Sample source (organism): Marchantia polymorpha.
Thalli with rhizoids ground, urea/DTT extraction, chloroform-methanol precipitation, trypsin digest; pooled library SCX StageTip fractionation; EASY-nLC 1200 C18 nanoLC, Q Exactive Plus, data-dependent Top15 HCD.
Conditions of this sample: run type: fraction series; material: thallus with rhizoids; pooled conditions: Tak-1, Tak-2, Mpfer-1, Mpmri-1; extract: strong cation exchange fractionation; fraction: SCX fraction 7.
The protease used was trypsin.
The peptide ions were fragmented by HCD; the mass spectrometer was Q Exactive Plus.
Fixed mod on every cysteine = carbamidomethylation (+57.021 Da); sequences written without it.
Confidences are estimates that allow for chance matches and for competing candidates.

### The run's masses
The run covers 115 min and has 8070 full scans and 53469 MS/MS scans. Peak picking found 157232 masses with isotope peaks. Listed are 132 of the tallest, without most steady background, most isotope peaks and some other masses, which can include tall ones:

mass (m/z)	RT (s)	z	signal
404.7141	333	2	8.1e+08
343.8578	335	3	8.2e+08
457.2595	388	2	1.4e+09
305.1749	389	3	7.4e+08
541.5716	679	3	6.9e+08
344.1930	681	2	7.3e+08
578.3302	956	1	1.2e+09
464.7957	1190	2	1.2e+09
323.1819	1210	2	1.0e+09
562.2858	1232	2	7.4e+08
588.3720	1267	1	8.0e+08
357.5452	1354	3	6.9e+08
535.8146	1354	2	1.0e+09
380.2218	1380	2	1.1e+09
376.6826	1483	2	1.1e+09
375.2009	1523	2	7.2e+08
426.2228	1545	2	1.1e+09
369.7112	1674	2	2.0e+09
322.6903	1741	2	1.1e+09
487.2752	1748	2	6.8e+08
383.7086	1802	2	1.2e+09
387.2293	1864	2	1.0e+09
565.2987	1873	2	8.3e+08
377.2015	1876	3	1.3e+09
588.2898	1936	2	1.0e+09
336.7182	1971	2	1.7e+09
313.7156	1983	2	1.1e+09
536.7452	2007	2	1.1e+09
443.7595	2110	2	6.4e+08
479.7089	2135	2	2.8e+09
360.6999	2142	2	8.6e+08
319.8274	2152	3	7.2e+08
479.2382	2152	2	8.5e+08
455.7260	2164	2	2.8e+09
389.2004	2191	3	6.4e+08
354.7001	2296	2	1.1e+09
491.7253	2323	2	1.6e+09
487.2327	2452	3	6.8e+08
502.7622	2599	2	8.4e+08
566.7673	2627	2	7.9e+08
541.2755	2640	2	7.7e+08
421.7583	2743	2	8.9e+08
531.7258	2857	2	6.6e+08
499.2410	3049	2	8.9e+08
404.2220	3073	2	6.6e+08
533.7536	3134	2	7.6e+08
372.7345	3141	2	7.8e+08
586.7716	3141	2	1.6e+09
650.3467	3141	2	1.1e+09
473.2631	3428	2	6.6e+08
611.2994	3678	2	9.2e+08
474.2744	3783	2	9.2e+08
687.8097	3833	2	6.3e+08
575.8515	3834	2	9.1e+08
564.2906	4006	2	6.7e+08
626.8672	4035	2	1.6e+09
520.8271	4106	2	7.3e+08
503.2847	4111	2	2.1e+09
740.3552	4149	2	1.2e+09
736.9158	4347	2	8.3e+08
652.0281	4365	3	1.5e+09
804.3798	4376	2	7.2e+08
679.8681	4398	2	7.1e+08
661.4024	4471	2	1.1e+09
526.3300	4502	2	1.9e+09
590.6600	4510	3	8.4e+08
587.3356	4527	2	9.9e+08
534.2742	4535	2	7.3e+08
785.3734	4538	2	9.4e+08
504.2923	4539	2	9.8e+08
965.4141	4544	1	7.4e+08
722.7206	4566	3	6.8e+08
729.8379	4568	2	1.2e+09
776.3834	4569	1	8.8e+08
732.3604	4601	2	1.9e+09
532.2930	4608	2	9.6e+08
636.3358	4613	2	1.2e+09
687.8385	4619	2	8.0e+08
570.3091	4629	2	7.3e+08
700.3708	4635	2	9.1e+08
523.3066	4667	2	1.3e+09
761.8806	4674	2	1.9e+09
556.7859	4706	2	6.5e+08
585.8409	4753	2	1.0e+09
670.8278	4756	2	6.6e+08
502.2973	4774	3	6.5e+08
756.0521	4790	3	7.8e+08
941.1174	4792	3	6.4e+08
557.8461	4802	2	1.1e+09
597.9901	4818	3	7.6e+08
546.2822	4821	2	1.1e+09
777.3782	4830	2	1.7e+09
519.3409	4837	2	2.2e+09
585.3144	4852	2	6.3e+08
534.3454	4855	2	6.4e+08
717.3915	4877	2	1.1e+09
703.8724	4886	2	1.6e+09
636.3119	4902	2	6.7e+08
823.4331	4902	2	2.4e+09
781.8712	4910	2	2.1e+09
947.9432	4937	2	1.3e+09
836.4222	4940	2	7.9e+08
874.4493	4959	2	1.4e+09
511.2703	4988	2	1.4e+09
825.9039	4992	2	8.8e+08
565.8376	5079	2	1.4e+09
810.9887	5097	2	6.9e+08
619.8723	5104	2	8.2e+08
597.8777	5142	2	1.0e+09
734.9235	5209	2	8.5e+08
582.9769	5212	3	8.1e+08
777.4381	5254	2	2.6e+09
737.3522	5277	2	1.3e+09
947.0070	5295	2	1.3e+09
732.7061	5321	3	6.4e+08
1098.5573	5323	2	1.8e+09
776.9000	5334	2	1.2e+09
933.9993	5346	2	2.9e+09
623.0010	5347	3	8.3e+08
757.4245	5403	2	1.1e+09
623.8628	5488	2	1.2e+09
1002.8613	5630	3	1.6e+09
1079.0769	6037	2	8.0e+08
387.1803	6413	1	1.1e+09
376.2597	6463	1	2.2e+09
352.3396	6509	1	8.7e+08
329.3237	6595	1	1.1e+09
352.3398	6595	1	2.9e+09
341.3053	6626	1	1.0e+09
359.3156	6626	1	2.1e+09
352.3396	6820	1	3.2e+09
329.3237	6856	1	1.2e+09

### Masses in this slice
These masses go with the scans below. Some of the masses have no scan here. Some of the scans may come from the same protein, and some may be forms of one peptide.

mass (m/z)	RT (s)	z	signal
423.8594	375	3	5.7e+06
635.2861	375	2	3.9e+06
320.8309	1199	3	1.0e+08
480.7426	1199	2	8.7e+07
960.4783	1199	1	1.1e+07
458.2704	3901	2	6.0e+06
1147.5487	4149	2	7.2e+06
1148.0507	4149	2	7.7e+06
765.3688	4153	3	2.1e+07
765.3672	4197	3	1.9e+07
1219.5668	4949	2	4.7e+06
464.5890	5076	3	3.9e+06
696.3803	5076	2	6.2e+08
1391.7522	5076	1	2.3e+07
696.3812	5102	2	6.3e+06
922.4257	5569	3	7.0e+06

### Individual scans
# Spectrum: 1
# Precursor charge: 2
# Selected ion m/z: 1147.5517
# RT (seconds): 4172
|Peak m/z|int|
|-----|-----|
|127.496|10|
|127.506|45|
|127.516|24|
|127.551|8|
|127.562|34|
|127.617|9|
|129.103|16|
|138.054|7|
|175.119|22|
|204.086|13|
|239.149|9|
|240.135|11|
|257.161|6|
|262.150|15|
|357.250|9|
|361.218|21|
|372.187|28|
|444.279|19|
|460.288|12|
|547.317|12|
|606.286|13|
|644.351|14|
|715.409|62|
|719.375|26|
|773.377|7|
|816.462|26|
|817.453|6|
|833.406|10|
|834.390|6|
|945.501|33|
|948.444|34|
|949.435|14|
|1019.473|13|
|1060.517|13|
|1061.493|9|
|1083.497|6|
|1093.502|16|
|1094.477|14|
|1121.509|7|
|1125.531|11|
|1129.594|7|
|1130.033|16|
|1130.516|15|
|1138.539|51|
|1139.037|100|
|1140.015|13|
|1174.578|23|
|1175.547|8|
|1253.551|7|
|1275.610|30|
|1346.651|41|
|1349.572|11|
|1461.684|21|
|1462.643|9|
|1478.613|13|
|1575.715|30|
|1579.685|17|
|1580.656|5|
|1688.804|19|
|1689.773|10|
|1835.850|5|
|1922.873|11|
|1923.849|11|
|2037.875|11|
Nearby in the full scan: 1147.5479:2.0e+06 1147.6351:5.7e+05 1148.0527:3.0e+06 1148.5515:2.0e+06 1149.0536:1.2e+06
Ranking:
1. KQDSFLNDATNDETPASVVSR (secure)
Protein: Thioredoxin-like fold domain-containing protein (AXG93_4461s1480, A0A176WPY7)
Peak assignments: y1 +R at 175.119, y2 +S at 262.150, y3 +V at 361.218, y4 +V at 460.288, y5 +S at 547.317, y7 +PA at 715.409, y8 +T at 816.462, y9 +E at 945.501, y10 +D at 1060.517, y11 +N at 1174.578, y12 +T at 1275.610, y13 +A at 1346.651, y14 +D at 1461.684, y15 +N at 1575.715, y16 +L at 1688.804, y17 +F at 1835.850, y18 +S at 1922.873, y20++ +QD at 1083.497, b2 +KQ at 257.161, b3 +D at 372.187, b5 +SF at 606.286, b6 +L at 719.375, b7 +N at 833.406, b8 +D at 948.444, b9 +A at 1019.473, b12 +TND at 1349.572, b13 +E at 1478.613, b14 +T at 1579.685, b2-H2O at 239.149, b2-NH3 at 240.135, precursor-H2O++ at 1138.539, precursor-NH3++ at 1139.037

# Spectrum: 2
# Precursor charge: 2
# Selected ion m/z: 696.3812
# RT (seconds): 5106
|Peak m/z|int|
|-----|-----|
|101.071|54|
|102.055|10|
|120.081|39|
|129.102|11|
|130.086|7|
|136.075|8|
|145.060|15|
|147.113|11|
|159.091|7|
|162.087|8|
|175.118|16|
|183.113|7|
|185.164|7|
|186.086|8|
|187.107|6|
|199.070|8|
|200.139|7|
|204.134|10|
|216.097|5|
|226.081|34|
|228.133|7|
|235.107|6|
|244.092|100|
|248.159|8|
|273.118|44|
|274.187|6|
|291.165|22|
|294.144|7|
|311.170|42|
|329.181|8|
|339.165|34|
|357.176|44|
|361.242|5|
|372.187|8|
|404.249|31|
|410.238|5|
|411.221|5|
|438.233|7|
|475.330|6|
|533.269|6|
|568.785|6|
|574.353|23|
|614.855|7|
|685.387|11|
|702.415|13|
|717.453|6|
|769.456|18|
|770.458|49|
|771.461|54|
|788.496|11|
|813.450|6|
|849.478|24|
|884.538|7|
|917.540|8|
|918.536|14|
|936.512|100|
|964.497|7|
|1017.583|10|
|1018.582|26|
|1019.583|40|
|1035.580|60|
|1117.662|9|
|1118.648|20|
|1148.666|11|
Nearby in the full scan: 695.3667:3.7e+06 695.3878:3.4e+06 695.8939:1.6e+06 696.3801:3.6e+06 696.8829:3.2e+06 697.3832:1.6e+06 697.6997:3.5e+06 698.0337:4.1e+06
Ranking:
1. ENIVSFQGILSGK (secure)
Protein: ATP synthase subunit beta (AXG93_1502s1050, A0A176WFE7)
Peak assignments: y1 +K at 147.113, y2 +G at 204.134, y3 +S at 291.165, y4 +L at 404.249, y6 +GI at 574.353, y7 +Q at 702.415, y8 +F at 849.478, y9 +S at 936.512, y10 +V at 1035.580, y11 +I at 1148.666, b2 +EN at 244.092, b3 +I at 357.176, y1-H2O at 129.102, y1-NH3 at 130.086, y2-NH3 at 187.107, y7-NH3 at 685.387, b2-H2O at 226.081, b3-H2O at 339.165, b4-H2O at 438.233, a1 at 102.055, a2 at 216.097, a3 at 329.181, internal SG at 145.060, internal QG at 186.086, internal NI-CO at 200.139, internal NI at 228.133, internal SF at 235.107, imm Q at 101.071, imm F at 120.081

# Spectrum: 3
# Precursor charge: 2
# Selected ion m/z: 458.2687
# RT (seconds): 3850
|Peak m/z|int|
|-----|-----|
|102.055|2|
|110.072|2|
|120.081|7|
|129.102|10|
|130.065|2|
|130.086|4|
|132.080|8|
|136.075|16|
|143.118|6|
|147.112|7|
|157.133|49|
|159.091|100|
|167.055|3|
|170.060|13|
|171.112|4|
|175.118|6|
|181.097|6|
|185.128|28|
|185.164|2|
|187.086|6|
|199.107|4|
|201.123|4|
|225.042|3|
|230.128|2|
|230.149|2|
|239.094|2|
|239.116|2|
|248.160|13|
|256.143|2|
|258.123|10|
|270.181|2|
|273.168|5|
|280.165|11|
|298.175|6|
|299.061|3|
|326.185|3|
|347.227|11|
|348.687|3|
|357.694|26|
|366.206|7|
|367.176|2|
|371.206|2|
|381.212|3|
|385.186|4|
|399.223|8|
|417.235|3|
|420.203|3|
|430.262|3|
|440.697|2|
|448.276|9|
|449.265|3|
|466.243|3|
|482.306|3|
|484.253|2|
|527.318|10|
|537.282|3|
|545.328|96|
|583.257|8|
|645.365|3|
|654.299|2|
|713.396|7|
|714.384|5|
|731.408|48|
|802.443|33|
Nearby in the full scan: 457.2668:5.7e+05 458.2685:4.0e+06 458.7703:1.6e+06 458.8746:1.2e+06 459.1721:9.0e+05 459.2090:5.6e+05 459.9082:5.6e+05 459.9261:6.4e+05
Ranking:
1. IAWPTVTK (secure)
Protein: Thioredoxin-like fold domain-containing protein (AXG93_4461s1480, A0A176WPY7)
Peak assignments: y1 +K at 147.112, y2 +T at 248.160, y3 +V at 347.227, y4 +T at 448.276, y5 +P at 545.328, y5++ at 273.168, y6 +W at 731.408, y6++ at 366.206, y7 +A at 802.443, b2 +IA at 185.128, b3 +W at 371.206, y1-H2O at 129.102, y1-NH3 at 130.086, y2-H2O at 230.149, y4-H2O at 430.262, y5-H2O at 527.318, y6-H2O at 713.396, y6-NH3 at 714.384, y6-NH3++ at 357.694, a2 at 157.133, precursor-H2O++ at 449.265, internal PT-CO at 171.112, internal PT-H2O at 181.097, internal PT at 199.107, internal TV at 201.123, internal AW-CO at 230.128, internal AW at 258.123, internal PTV-H2O at 280.165, internal PTV at 298.175, internal WPT-H2O at 367.176, internal WPT at 385.186, internal PTVT at 399.223, internal WPTV at 484.253, imm W at 159.091

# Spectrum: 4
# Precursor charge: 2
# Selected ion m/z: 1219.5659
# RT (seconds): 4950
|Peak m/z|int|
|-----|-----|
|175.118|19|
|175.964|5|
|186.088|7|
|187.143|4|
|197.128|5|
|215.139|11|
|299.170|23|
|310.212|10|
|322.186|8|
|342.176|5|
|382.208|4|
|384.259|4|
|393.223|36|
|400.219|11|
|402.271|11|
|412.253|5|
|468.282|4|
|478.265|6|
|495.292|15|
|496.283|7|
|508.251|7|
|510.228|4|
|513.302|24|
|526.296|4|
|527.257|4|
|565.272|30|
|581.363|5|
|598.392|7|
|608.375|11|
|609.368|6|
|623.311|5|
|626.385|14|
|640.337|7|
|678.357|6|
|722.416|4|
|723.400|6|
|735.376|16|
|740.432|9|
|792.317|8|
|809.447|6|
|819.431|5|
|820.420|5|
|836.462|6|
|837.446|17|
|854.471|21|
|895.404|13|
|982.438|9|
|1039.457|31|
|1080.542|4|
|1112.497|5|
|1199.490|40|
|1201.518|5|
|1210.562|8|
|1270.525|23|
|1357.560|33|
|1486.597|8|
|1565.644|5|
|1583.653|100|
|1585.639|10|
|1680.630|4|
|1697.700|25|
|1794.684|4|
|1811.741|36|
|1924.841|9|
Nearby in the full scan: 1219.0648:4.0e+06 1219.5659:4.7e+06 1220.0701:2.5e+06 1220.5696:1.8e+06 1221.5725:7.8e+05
Ranking:
1. LTLGQINNPESACGSCGLGDAFR picked at isotope +1 (secure)
Protein: Anamorsin homolog (Mp_5g14280, A0AAF6BI97)
Peak assignments: y1 +R at 175.118, y2 +F at 322.186, y3 +A at 393.223, y4 +D at 508.251, y5 +G at 565.272, y6 +L at 678.357, y7 +G at 735.376, y8 +C at 895.404, y9 +S at 982.438, y10 +G at 1039.457, y11 +C at 1199.490, y12 +A at 1270.525, y13 +S at 1357.560, y14 +E at 1486.597, y15 +P at 1583.653, y16 +N at 1697.700, y17 +N at 1811.741, b2 +LT at 215.139, b5 +LGQ at 513.302, b6 +I at 626.385, b7 +N at 740.432, b8 +N at 854.471, y15-H2O at 1565.644, b2-H2O at 197.128, b3-H2O at 310.212, b5-H2O at 495.292, b6-H2O at 608.375, b7-H2O at 722.416, b7-NH3 at 723.400, b8-H2O at 836.462, b8-NH3 at 837.446, a2 at 187.143, a6 at 598.392, internal GQ at 186.088, internal LGQ at 299.170, internal INN at 342.176, internal TLGQ at 400.219, internal LGQI at 412.253

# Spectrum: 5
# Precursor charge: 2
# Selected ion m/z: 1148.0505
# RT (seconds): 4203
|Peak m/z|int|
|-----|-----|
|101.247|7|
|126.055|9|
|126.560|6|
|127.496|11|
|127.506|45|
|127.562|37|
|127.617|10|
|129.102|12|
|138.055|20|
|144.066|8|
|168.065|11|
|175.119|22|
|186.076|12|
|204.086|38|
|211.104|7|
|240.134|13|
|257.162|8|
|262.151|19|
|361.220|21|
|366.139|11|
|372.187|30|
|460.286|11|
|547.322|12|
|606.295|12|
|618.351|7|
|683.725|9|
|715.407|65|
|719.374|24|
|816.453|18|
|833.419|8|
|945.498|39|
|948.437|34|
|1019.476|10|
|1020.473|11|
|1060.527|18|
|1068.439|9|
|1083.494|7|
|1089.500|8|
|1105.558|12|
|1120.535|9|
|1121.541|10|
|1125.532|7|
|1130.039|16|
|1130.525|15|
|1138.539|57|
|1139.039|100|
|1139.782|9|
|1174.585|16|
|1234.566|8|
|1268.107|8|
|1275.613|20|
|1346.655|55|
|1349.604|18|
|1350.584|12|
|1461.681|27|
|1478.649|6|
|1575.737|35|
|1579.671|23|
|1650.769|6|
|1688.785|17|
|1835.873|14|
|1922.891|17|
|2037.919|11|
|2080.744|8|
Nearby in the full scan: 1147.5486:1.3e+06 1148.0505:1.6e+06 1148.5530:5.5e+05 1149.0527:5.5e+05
Ranking:
1. KQDSFLNDATNDETPASVVSR picked at isotope +1 (secure)
Protein: Thioredoxin-like fold domain-containing protein (AXG93_4461s1480, A0A176WPY7)
Peak assignments: y1 +R at 175.119, y2 +S at 262.151, y3 +V at 361.220, y4 +V at 460.286, y5 +S at 547.322, y6 +A at 618.351, y7 +P at 715.407, y8 +T at 816.453, y9 +E at 945.498, y10 +D at 1060.527, y11 +N at 1174.585, y12 +T at 1275.613, y13 +A at 1346.655, y14 +D at 1461.681, y15 +N at 1575.737, y16 +L at 1688.785, y17 +F at 1835.873, y18 +S at 1922.891, y19 +D at 2037.919, y20++ +Q at 1083.494, b2 +KQ at 257.162, b3 +D at 372.187, b5 +SF at 606.295, b6 +L at 719.374, b7 +N at 833.419, b8 +D at 948.437, b9 +A at 1019.476, b10 +T at 1120.535, b11 +N at 1234.566, b12 +D at 1349.604, b13 +E at 1478.649, b14 +T at 1579.671, b2-NH3 at 240.134, precursor-H2O++ at 1138.539, precursor-NH3++ at 1139.039, b9 M+1 at 1020.473, b10 M+1 at 1121.541

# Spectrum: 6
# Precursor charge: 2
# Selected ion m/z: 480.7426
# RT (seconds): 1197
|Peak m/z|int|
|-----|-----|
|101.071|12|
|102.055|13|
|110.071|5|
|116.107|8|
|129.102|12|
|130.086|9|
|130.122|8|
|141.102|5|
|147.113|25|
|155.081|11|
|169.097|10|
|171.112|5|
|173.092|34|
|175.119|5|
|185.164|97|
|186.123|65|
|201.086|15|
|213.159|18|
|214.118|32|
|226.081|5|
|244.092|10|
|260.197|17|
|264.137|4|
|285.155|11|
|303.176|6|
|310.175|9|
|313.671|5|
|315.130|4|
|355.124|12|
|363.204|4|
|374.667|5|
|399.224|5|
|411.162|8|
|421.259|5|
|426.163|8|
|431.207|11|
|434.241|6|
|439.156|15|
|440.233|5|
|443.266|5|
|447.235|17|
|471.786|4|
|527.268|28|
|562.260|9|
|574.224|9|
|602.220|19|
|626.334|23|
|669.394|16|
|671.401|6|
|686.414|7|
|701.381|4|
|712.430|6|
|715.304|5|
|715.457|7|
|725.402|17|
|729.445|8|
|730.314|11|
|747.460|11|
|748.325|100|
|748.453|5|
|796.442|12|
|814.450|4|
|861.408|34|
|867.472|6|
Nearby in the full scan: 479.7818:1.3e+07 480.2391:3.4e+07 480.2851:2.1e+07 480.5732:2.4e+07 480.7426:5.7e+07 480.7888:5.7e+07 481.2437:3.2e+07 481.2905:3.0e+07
Ranking:
1. VLGEDHYK (secure)
Protein: ATP synthase subunit beta (AXG93_1502s1050, A0A176WFE7)
Peak assignments: y1 +K at 147.113, y2 +Y at 310.175, y3 +H at 447.235, y4 +D at 562.260, y6 +GE at 748.325, y6++ at 374.667, y7 +L at 861.408, y7++ at 431.207, b2 +VL at 213.159, b4 +GE at 399.224, y1-H2O at 129.102, y1-NH3 at 130.086, y6-H2O at 730.314, a2 at 185.164, internal GEDH at 439.156, imm E at 102.055, imm H at 110.071

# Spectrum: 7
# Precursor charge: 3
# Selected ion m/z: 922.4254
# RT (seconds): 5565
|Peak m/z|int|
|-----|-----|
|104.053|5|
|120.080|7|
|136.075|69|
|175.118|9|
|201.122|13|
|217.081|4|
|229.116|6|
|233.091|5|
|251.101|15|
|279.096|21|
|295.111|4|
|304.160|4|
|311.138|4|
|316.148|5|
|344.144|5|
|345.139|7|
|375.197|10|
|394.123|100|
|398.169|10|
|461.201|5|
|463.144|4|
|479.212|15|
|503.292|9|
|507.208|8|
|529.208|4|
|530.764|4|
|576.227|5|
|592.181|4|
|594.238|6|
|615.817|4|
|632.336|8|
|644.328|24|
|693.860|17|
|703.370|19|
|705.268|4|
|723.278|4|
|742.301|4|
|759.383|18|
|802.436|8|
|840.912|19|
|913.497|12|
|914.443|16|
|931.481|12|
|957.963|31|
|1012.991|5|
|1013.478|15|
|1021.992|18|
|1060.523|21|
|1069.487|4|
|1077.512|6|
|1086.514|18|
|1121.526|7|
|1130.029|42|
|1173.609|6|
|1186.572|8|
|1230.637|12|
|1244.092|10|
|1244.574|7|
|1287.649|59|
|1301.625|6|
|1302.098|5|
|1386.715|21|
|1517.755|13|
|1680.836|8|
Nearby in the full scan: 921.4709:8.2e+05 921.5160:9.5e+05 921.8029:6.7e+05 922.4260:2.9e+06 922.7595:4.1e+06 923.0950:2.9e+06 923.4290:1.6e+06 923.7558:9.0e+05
Ranking:
1. YDDLSEQSFYMVGGIEEVAEKAER (secure)
Protein: ATP synthase subunit beta (AXG93_1502s1050, A0A176WFE7)
Peak assignments: y1 +R at 175.118, y2 +E at 304.160, y3 +A at 375.197, y4 +K at 503.292, y5 +E at 632.336, y6 +A at 703.370, y7 +V at 802.436, y8 +E at 931.481, y9 +E at 1060.523, y9++ at 530.764, y10 +I at 1173.609, y11 +G at 1230.637, y11++ at 615.817, y12 +G at 1287.649, y12++ at 644.328, y13 +V at 1386.715, y13++ at 693.860, y14 +M at 1517.755, y14++ at 759.383, y15++ +Y at 840.912, y16++ +F at 914.443, y17++ +S at 957.963, y18++ +Q at 1021.992, y19++ +E at 1086.514, y20++ +S at 1130.029, y21++ +L at 1186.572, y22++ +D at 1244.092, b2 +YD at 279.096, b3 +D at 394.123, b4 +L at 507.208, b5 +S at 594.238, b6 +E at 723.278, y18-H2O++ at 1012.991, y18-NH3++ at 1013.478, y19-H2O++ at 1077.512, y20-NH3++ at 1121.526, b5-H2O at 576.227, b6-H2O at 705.268, a2 at 251.101, a4 at 479.212, internal LS at 201.122, internal SE at 217.081, internal DL at 229.116, internal YM at 295.111, internal FY at 311.138, internal DLS at 316.148, internal DDL at 344.144, internal SEQ at 345.139, internal SFY at 398.169, internal SFYM at 529.208, imm M at 104.053, imm F at 120.080, imm Y at 136.075

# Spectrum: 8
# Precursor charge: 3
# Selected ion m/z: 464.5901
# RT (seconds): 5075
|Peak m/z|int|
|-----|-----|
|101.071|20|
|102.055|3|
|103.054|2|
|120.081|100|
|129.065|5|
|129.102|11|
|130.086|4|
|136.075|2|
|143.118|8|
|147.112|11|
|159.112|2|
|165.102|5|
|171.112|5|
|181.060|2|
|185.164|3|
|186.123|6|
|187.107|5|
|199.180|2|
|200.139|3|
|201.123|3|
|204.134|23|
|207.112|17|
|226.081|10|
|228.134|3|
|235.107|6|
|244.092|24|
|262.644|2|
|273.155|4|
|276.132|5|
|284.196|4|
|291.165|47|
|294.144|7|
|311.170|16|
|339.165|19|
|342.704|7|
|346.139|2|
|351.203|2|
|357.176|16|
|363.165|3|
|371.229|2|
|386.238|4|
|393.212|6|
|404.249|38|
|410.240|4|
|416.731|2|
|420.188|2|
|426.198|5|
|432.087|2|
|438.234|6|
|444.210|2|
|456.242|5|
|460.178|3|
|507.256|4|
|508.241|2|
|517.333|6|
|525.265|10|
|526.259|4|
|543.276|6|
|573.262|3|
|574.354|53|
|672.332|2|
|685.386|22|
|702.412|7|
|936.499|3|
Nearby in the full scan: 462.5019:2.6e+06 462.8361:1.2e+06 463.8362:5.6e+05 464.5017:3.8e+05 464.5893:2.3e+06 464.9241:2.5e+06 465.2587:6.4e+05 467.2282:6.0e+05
Same neutral mass as scan 2, in a different charge state. Shared peaks include scan 2's b2, b3, y1, y2, y3, y4, y6 and y7.
Ranking:
1. ENIVSFQGILSGK (secure)
Protein: ATP synthase subunit beta (AXG93_1502s1050, A0A176WFE7)
Peak assignments: y1 +K at 147.112, y2 +G at 204.134, y3 +S at 291.165, y4 +L at 404.249, y5 +I at 517.333, y6 +G at 574.354, y7 +Q at 702.412, b2 +EN at 244.092, b3 +I at 357.176, b4 +V at 456.242, b5 +S at 543.276, y1-H2O at 129.102, y1-NH3 at 130.086, y2-H2O at 186.123, y2-NH3 at 187.107, y3-H2O at 273.155, y4-H2O at 386.238, y7-NH3 at 685.386, y7-H2O++ at 342.704, y8-NH3++ at 416.731, b2-H2O at 226.081, b3-H2O at 339.165, b4-H2O at 438.234, b5-H2O at 525.265, b6-H2O at 672.332, a1 at 102.055, internal GI-CO at 143.118, internal GI at 171.112, internal NI-CO at 200.139, internal LS at 201.123, internal SF-CO at 207.112, internal NI at 228.134, internal SF at 235.107, internal FQ at 276.132, internal GIL at 284.196, internal SFQ at 363.165, internal GILS at 371.229, internal SFQG at 420.188, imm Q at 101.071, imm F at 120.081

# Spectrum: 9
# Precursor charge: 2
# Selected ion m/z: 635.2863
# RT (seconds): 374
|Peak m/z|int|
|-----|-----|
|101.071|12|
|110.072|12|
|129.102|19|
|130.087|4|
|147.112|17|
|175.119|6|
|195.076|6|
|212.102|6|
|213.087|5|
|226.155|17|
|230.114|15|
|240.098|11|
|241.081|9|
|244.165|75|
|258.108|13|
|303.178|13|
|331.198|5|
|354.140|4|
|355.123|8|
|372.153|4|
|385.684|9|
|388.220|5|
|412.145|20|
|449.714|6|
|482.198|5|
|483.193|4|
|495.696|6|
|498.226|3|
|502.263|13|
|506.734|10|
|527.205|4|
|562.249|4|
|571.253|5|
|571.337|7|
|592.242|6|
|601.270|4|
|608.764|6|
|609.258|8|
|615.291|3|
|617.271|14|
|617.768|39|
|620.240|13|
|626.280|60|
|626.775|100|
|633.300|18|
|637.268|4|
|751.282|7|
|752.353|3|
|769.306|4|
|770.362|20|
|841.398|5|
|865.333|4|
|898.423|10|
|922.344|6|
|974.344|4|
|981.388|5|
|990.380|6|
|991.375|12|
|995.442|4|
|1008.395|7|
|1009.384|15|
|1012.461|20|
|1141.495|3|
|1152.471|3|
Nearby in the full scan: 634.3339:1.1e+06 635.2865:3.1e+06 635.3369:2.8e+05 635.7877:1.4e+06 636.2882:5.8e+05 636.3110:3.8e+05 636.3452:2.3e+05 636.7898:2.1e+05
Ranking:
1. QENGAHMNGSPK (secure)
Protein: Anamorsin homolog (Mp_5g14280, A0AAF6BI97)
Peak assignments: y1 +K at 147.112, y2 +P at 244.165, y3 +S at 331.198, y4 +G at 388.220, y5 +N at 502.263, y6 +M at 633.300, y7 +H at 770.362, y7++ at 385.684, y8 +A at 841.398, y9 +G at 898.423, y9++ at 449.714, y10 +N at 1012.461, y10++ at 506.734, y11 +E at 1141.495, y11++ at 571.253, b2 +QE at 258.108, b3 +N at 372.153, b6 +GAH at 637.268, y1-H2O at 129.102, y1-NH3 at 130.087, y2-H2O at 226.155, y6-H2O at 615.291, y7-H2O at 752.353, y10-NH3 at 995.442, y10-NH3++ at 498.226, y11-H2O++ at 562.249, b2-H2O at 240.098, b2-NH3 at 241.081, b3-H2O at 354.140, b3-NH3 at 355.123, b4-NH3 at 412.145, b5-H2O at 482.198, b6-NH3 at 620.240, b7-NH3 at 751.282, b8-NH3 at 865.333, b9-NH3 at 922.344, b10-H2O at 1008.395, b10-NH3 at 1009.384, a1 at 101.071, a2 at 230.114, precursor-H2O++ at 626.280, precursor-NH3++ at 626.775, imm H at 110.072

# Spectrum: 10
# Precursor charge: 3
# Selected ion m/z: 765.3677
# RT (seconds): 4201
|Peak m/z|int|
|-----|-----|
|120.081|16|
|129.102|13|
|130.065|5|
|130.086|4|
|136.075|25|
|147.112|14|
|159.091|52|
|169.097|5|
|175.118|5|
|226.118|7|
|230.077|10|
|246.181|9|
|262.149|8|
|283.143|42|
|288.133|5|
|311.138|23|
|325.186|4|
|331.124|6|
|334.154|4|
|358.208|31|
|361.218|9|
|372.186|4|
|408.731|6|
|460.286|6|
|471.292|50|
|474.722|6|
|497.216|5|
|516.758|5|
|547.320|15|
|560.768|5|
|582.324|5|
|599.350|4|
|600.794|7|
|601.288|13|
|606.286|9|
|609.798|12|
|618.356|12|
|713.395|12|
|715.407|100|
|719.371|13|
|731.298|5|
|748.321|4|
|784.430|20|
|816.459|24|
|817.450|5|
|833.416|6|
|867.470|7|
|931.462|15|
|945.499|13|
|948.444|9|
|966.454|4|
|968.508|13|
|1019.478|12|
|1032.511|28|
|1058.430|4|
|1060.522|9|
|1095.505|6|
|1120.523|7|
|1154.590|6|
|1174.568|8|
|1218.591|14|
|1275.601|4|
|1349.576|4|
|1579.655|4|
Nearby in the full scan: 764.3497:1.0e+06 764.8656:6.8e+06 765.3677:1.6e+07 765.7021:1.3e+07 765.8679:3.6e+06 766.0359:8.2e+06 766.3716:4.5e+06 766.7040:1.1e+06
The same neutral mass as scan 1, in a different charge state and at about the same time. Recurring here: scan 1's y4, y5, y7, y8, y9, y10, y11 and y12.
Ranking:
1. KQDSFLNDATNDETPASVVSR (secure)
Protein: Thioredoxin-like fold domain-containing protein (AXG93_4461s1480, A0A176WPY7)
Peak assignments: y1 +R at 175.118, y2 +S at 262.149, y3 +V at 361.218, y4 +V at 460.286, y5 +S at 547.320, y6 +A at 618.356, y7 +P at 715.407, y7++ at 358.208, y8 +T at 816.459, y8++ at 408.731, y9 +E at 945.499, y10 +D at 1060.522, y11 +N at 1174.568, y12 +T at 1275.601, b3 +KQD at 372.186, b5 +SF at 606.286, b6 +L at 719.371, b7 +N at 833.416, b8 +D at 948.444, b8++ at 474.722, b9 +A at 1019.478, b10 +T at 1120.523, b10++ at 560.768, b2-H2O++ at 120.081, internal PA at 169.097, internal ND at 230.077, internal QDS at 331.124
Another precursor seems to contribute: YFWTM(ox)ANQPQVK/2 at m/z 764.87, with y1 at 147.112, y2 at 246.181, b2 at 311.138, y4 at 471.292, b3 at 497.216, y5 at 599.350, y6 at 713.395, y7 at 784.430, y8 at 931.462, y9 at 1032.511, b8 at 1058.430, y10 at 1218.591

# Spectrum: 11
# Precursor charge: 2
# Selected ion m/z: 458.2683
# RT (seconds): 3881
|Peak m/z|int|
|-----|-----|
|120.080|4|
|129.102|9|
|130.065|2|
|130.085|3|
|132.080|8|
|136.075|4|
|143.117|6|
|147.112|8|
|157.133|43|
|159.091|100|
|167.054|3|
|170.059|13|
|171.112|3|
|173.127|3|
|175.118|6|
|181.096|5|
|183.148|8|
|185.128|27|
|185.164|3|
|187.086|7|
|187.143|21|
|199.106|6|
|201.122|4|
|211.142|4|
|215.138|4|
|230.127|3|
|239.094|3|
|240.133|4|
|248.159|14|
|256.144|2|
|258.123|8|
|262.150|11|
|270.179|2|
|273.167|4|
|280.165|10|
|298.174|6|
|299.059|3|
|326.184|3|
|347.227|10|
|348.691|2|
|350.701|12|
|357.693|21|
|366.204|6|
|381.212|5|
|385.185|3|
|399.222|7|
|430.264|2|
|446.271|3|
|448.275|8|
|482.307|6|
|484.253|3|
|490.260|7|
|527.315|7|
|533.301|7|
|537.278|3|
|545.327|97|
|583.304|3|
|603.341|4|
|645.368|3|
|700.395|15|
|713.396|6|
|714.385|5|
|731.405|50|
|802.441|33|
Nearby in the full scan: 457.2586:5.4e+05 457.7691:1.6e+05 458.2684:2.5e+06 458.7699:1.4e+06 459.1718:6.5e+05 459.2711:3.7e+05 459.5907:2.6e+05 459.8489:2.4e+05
Same precursor as scan 3. The peaks in common include that scan's y2, y3, y4, y5, y5++, y6, y6++ and y7.
Ranking:
1. IAWPTVTK (secure)
Protein: Thioredoxin-like fold domain-containing protein (AXG93_4461s1480, A0A176WPY7)
Peak assignments: y1 +K at 147.112, y2 +T at 248.159, y3 +V at 347.227, y4 +T at 448.275, y5 +P at 545.327, y5++ at 273.167, y6 +W at 731.405, y6++ at 366.204, y7 +A at 802.441, b2 +IA at 185.128, y1-H2O at 129.102, y1-NH3 at 130.085, y4-H2O at 430.264, y5-H2O at 527.315, y6-H2O at 713.396, y6-NH3 at 714.385, y6-NH3++ at 357.693, a2 at 157.133, internal PT-CO at 171.112, internal TV-CO at 173.127, internal PT-H2O at 181.096, internal PT at 199.106, internal TV at 201.122, internal AW-CO at 230.127, internal AW at 258.123, internal PTV-H2O at 280.165, internal PTV at 298.174, internal WPT at 385.185, internal PTVT at 399.222, internal WPTV at 484.253, imm W at 159.091

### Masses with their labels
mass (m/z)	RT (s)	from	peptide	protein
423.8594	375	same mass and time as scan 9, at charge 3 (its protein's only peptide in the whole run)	QENGAHMNGSPK	Anamorsin homolog (A0AAF6BI97) (rests on one peptide)
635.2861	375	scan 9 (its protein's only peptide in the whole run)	QENGAHMNGSPK	Anamorsin homolog (A0AAF6BI97) (rests on one peptide)
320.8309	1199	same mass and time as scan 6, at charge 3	VLGEDHYK	ATP synthase subunit beta (A0A176WFE7)
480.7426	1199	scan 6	VLGEDHYK	ATP synthase subunit beta (A0A176WFE7)
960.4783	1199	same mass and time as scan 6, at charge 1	VLGEDHYK	ATP synthase subunit beta (A0A176WFE7)
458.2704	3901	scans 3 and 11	IAWPTVTK	Thioredoxin-like fold domain-containing protein (A0A176WPY7)
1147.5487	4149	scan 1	KQDSFLNDATNDETPASVVSR	Thioredoxin-like fold domain-containing protein (A0A176WPY7)
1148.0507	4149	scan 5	KQDSFLNDATNDETPASVVSR picked at isotope +1	Thioredoxin-like fold domain-containing protein (A0A176WPY7)
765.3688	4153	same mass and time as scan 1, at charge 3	KQDSFLNDATNDETPASVVSR	Thioredoxin-like fold domain-containing protein (A0A176WPY7)
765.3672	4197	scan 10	KQDSFLNDATNDETPASVVSR	Thioredoxin-like fold domain-containing protein (A0A176WPY7)
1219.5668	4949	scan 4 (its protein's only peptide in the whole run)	LTLGQINNPESACGSCGLGDAFR picked at isotope +1	Anamorsin homolog (A0AAF6BI97) (rests on one peptide)
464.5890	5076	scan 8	ENIVSFQGILSGK	ATP synthase subunit beta (A0A176WFE7)
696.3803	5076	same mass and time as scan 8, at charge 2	ENIVSFQGILSGK	ATP synthase subunit beta (A0A176WFE7)
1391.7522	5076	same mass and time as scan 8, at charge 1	ENIVSFQGILSGK	ATP synthase subunit beta (A0A176WFE7)
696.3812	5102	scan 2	ENIVSFQGILSGK	ATP synthase subunit beta (A0A176WFE7)
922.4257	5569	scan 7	YDDLSEQSFYMVGGIEEVAEKAER	ATP synthase subunit beta (A0A176WFE7)

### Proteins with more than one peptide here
- Scans 1, 3, 5, 10 and 11: 2 peptides of Thioredoxin-like fold domain-containing protein (AXG93_4461s1480, A0A176WPY7). These scans cover residues 650-657 and 709-729 of its 816 residues.
- Scans 2, 6, 7 and 8: 3 peptides of ATP synthase subunit beta (AXG93_1502s1050, A0A176WFE7). These scans cover residues 443-450 and 517-553 of its 562 residues.
- Scans 4 and 9: 2 peptides of Anamorsin homolog (Mp_5g14280, A0AAF6BI97). These scans cover residues 184-195 and 285-307 of its 336 residues.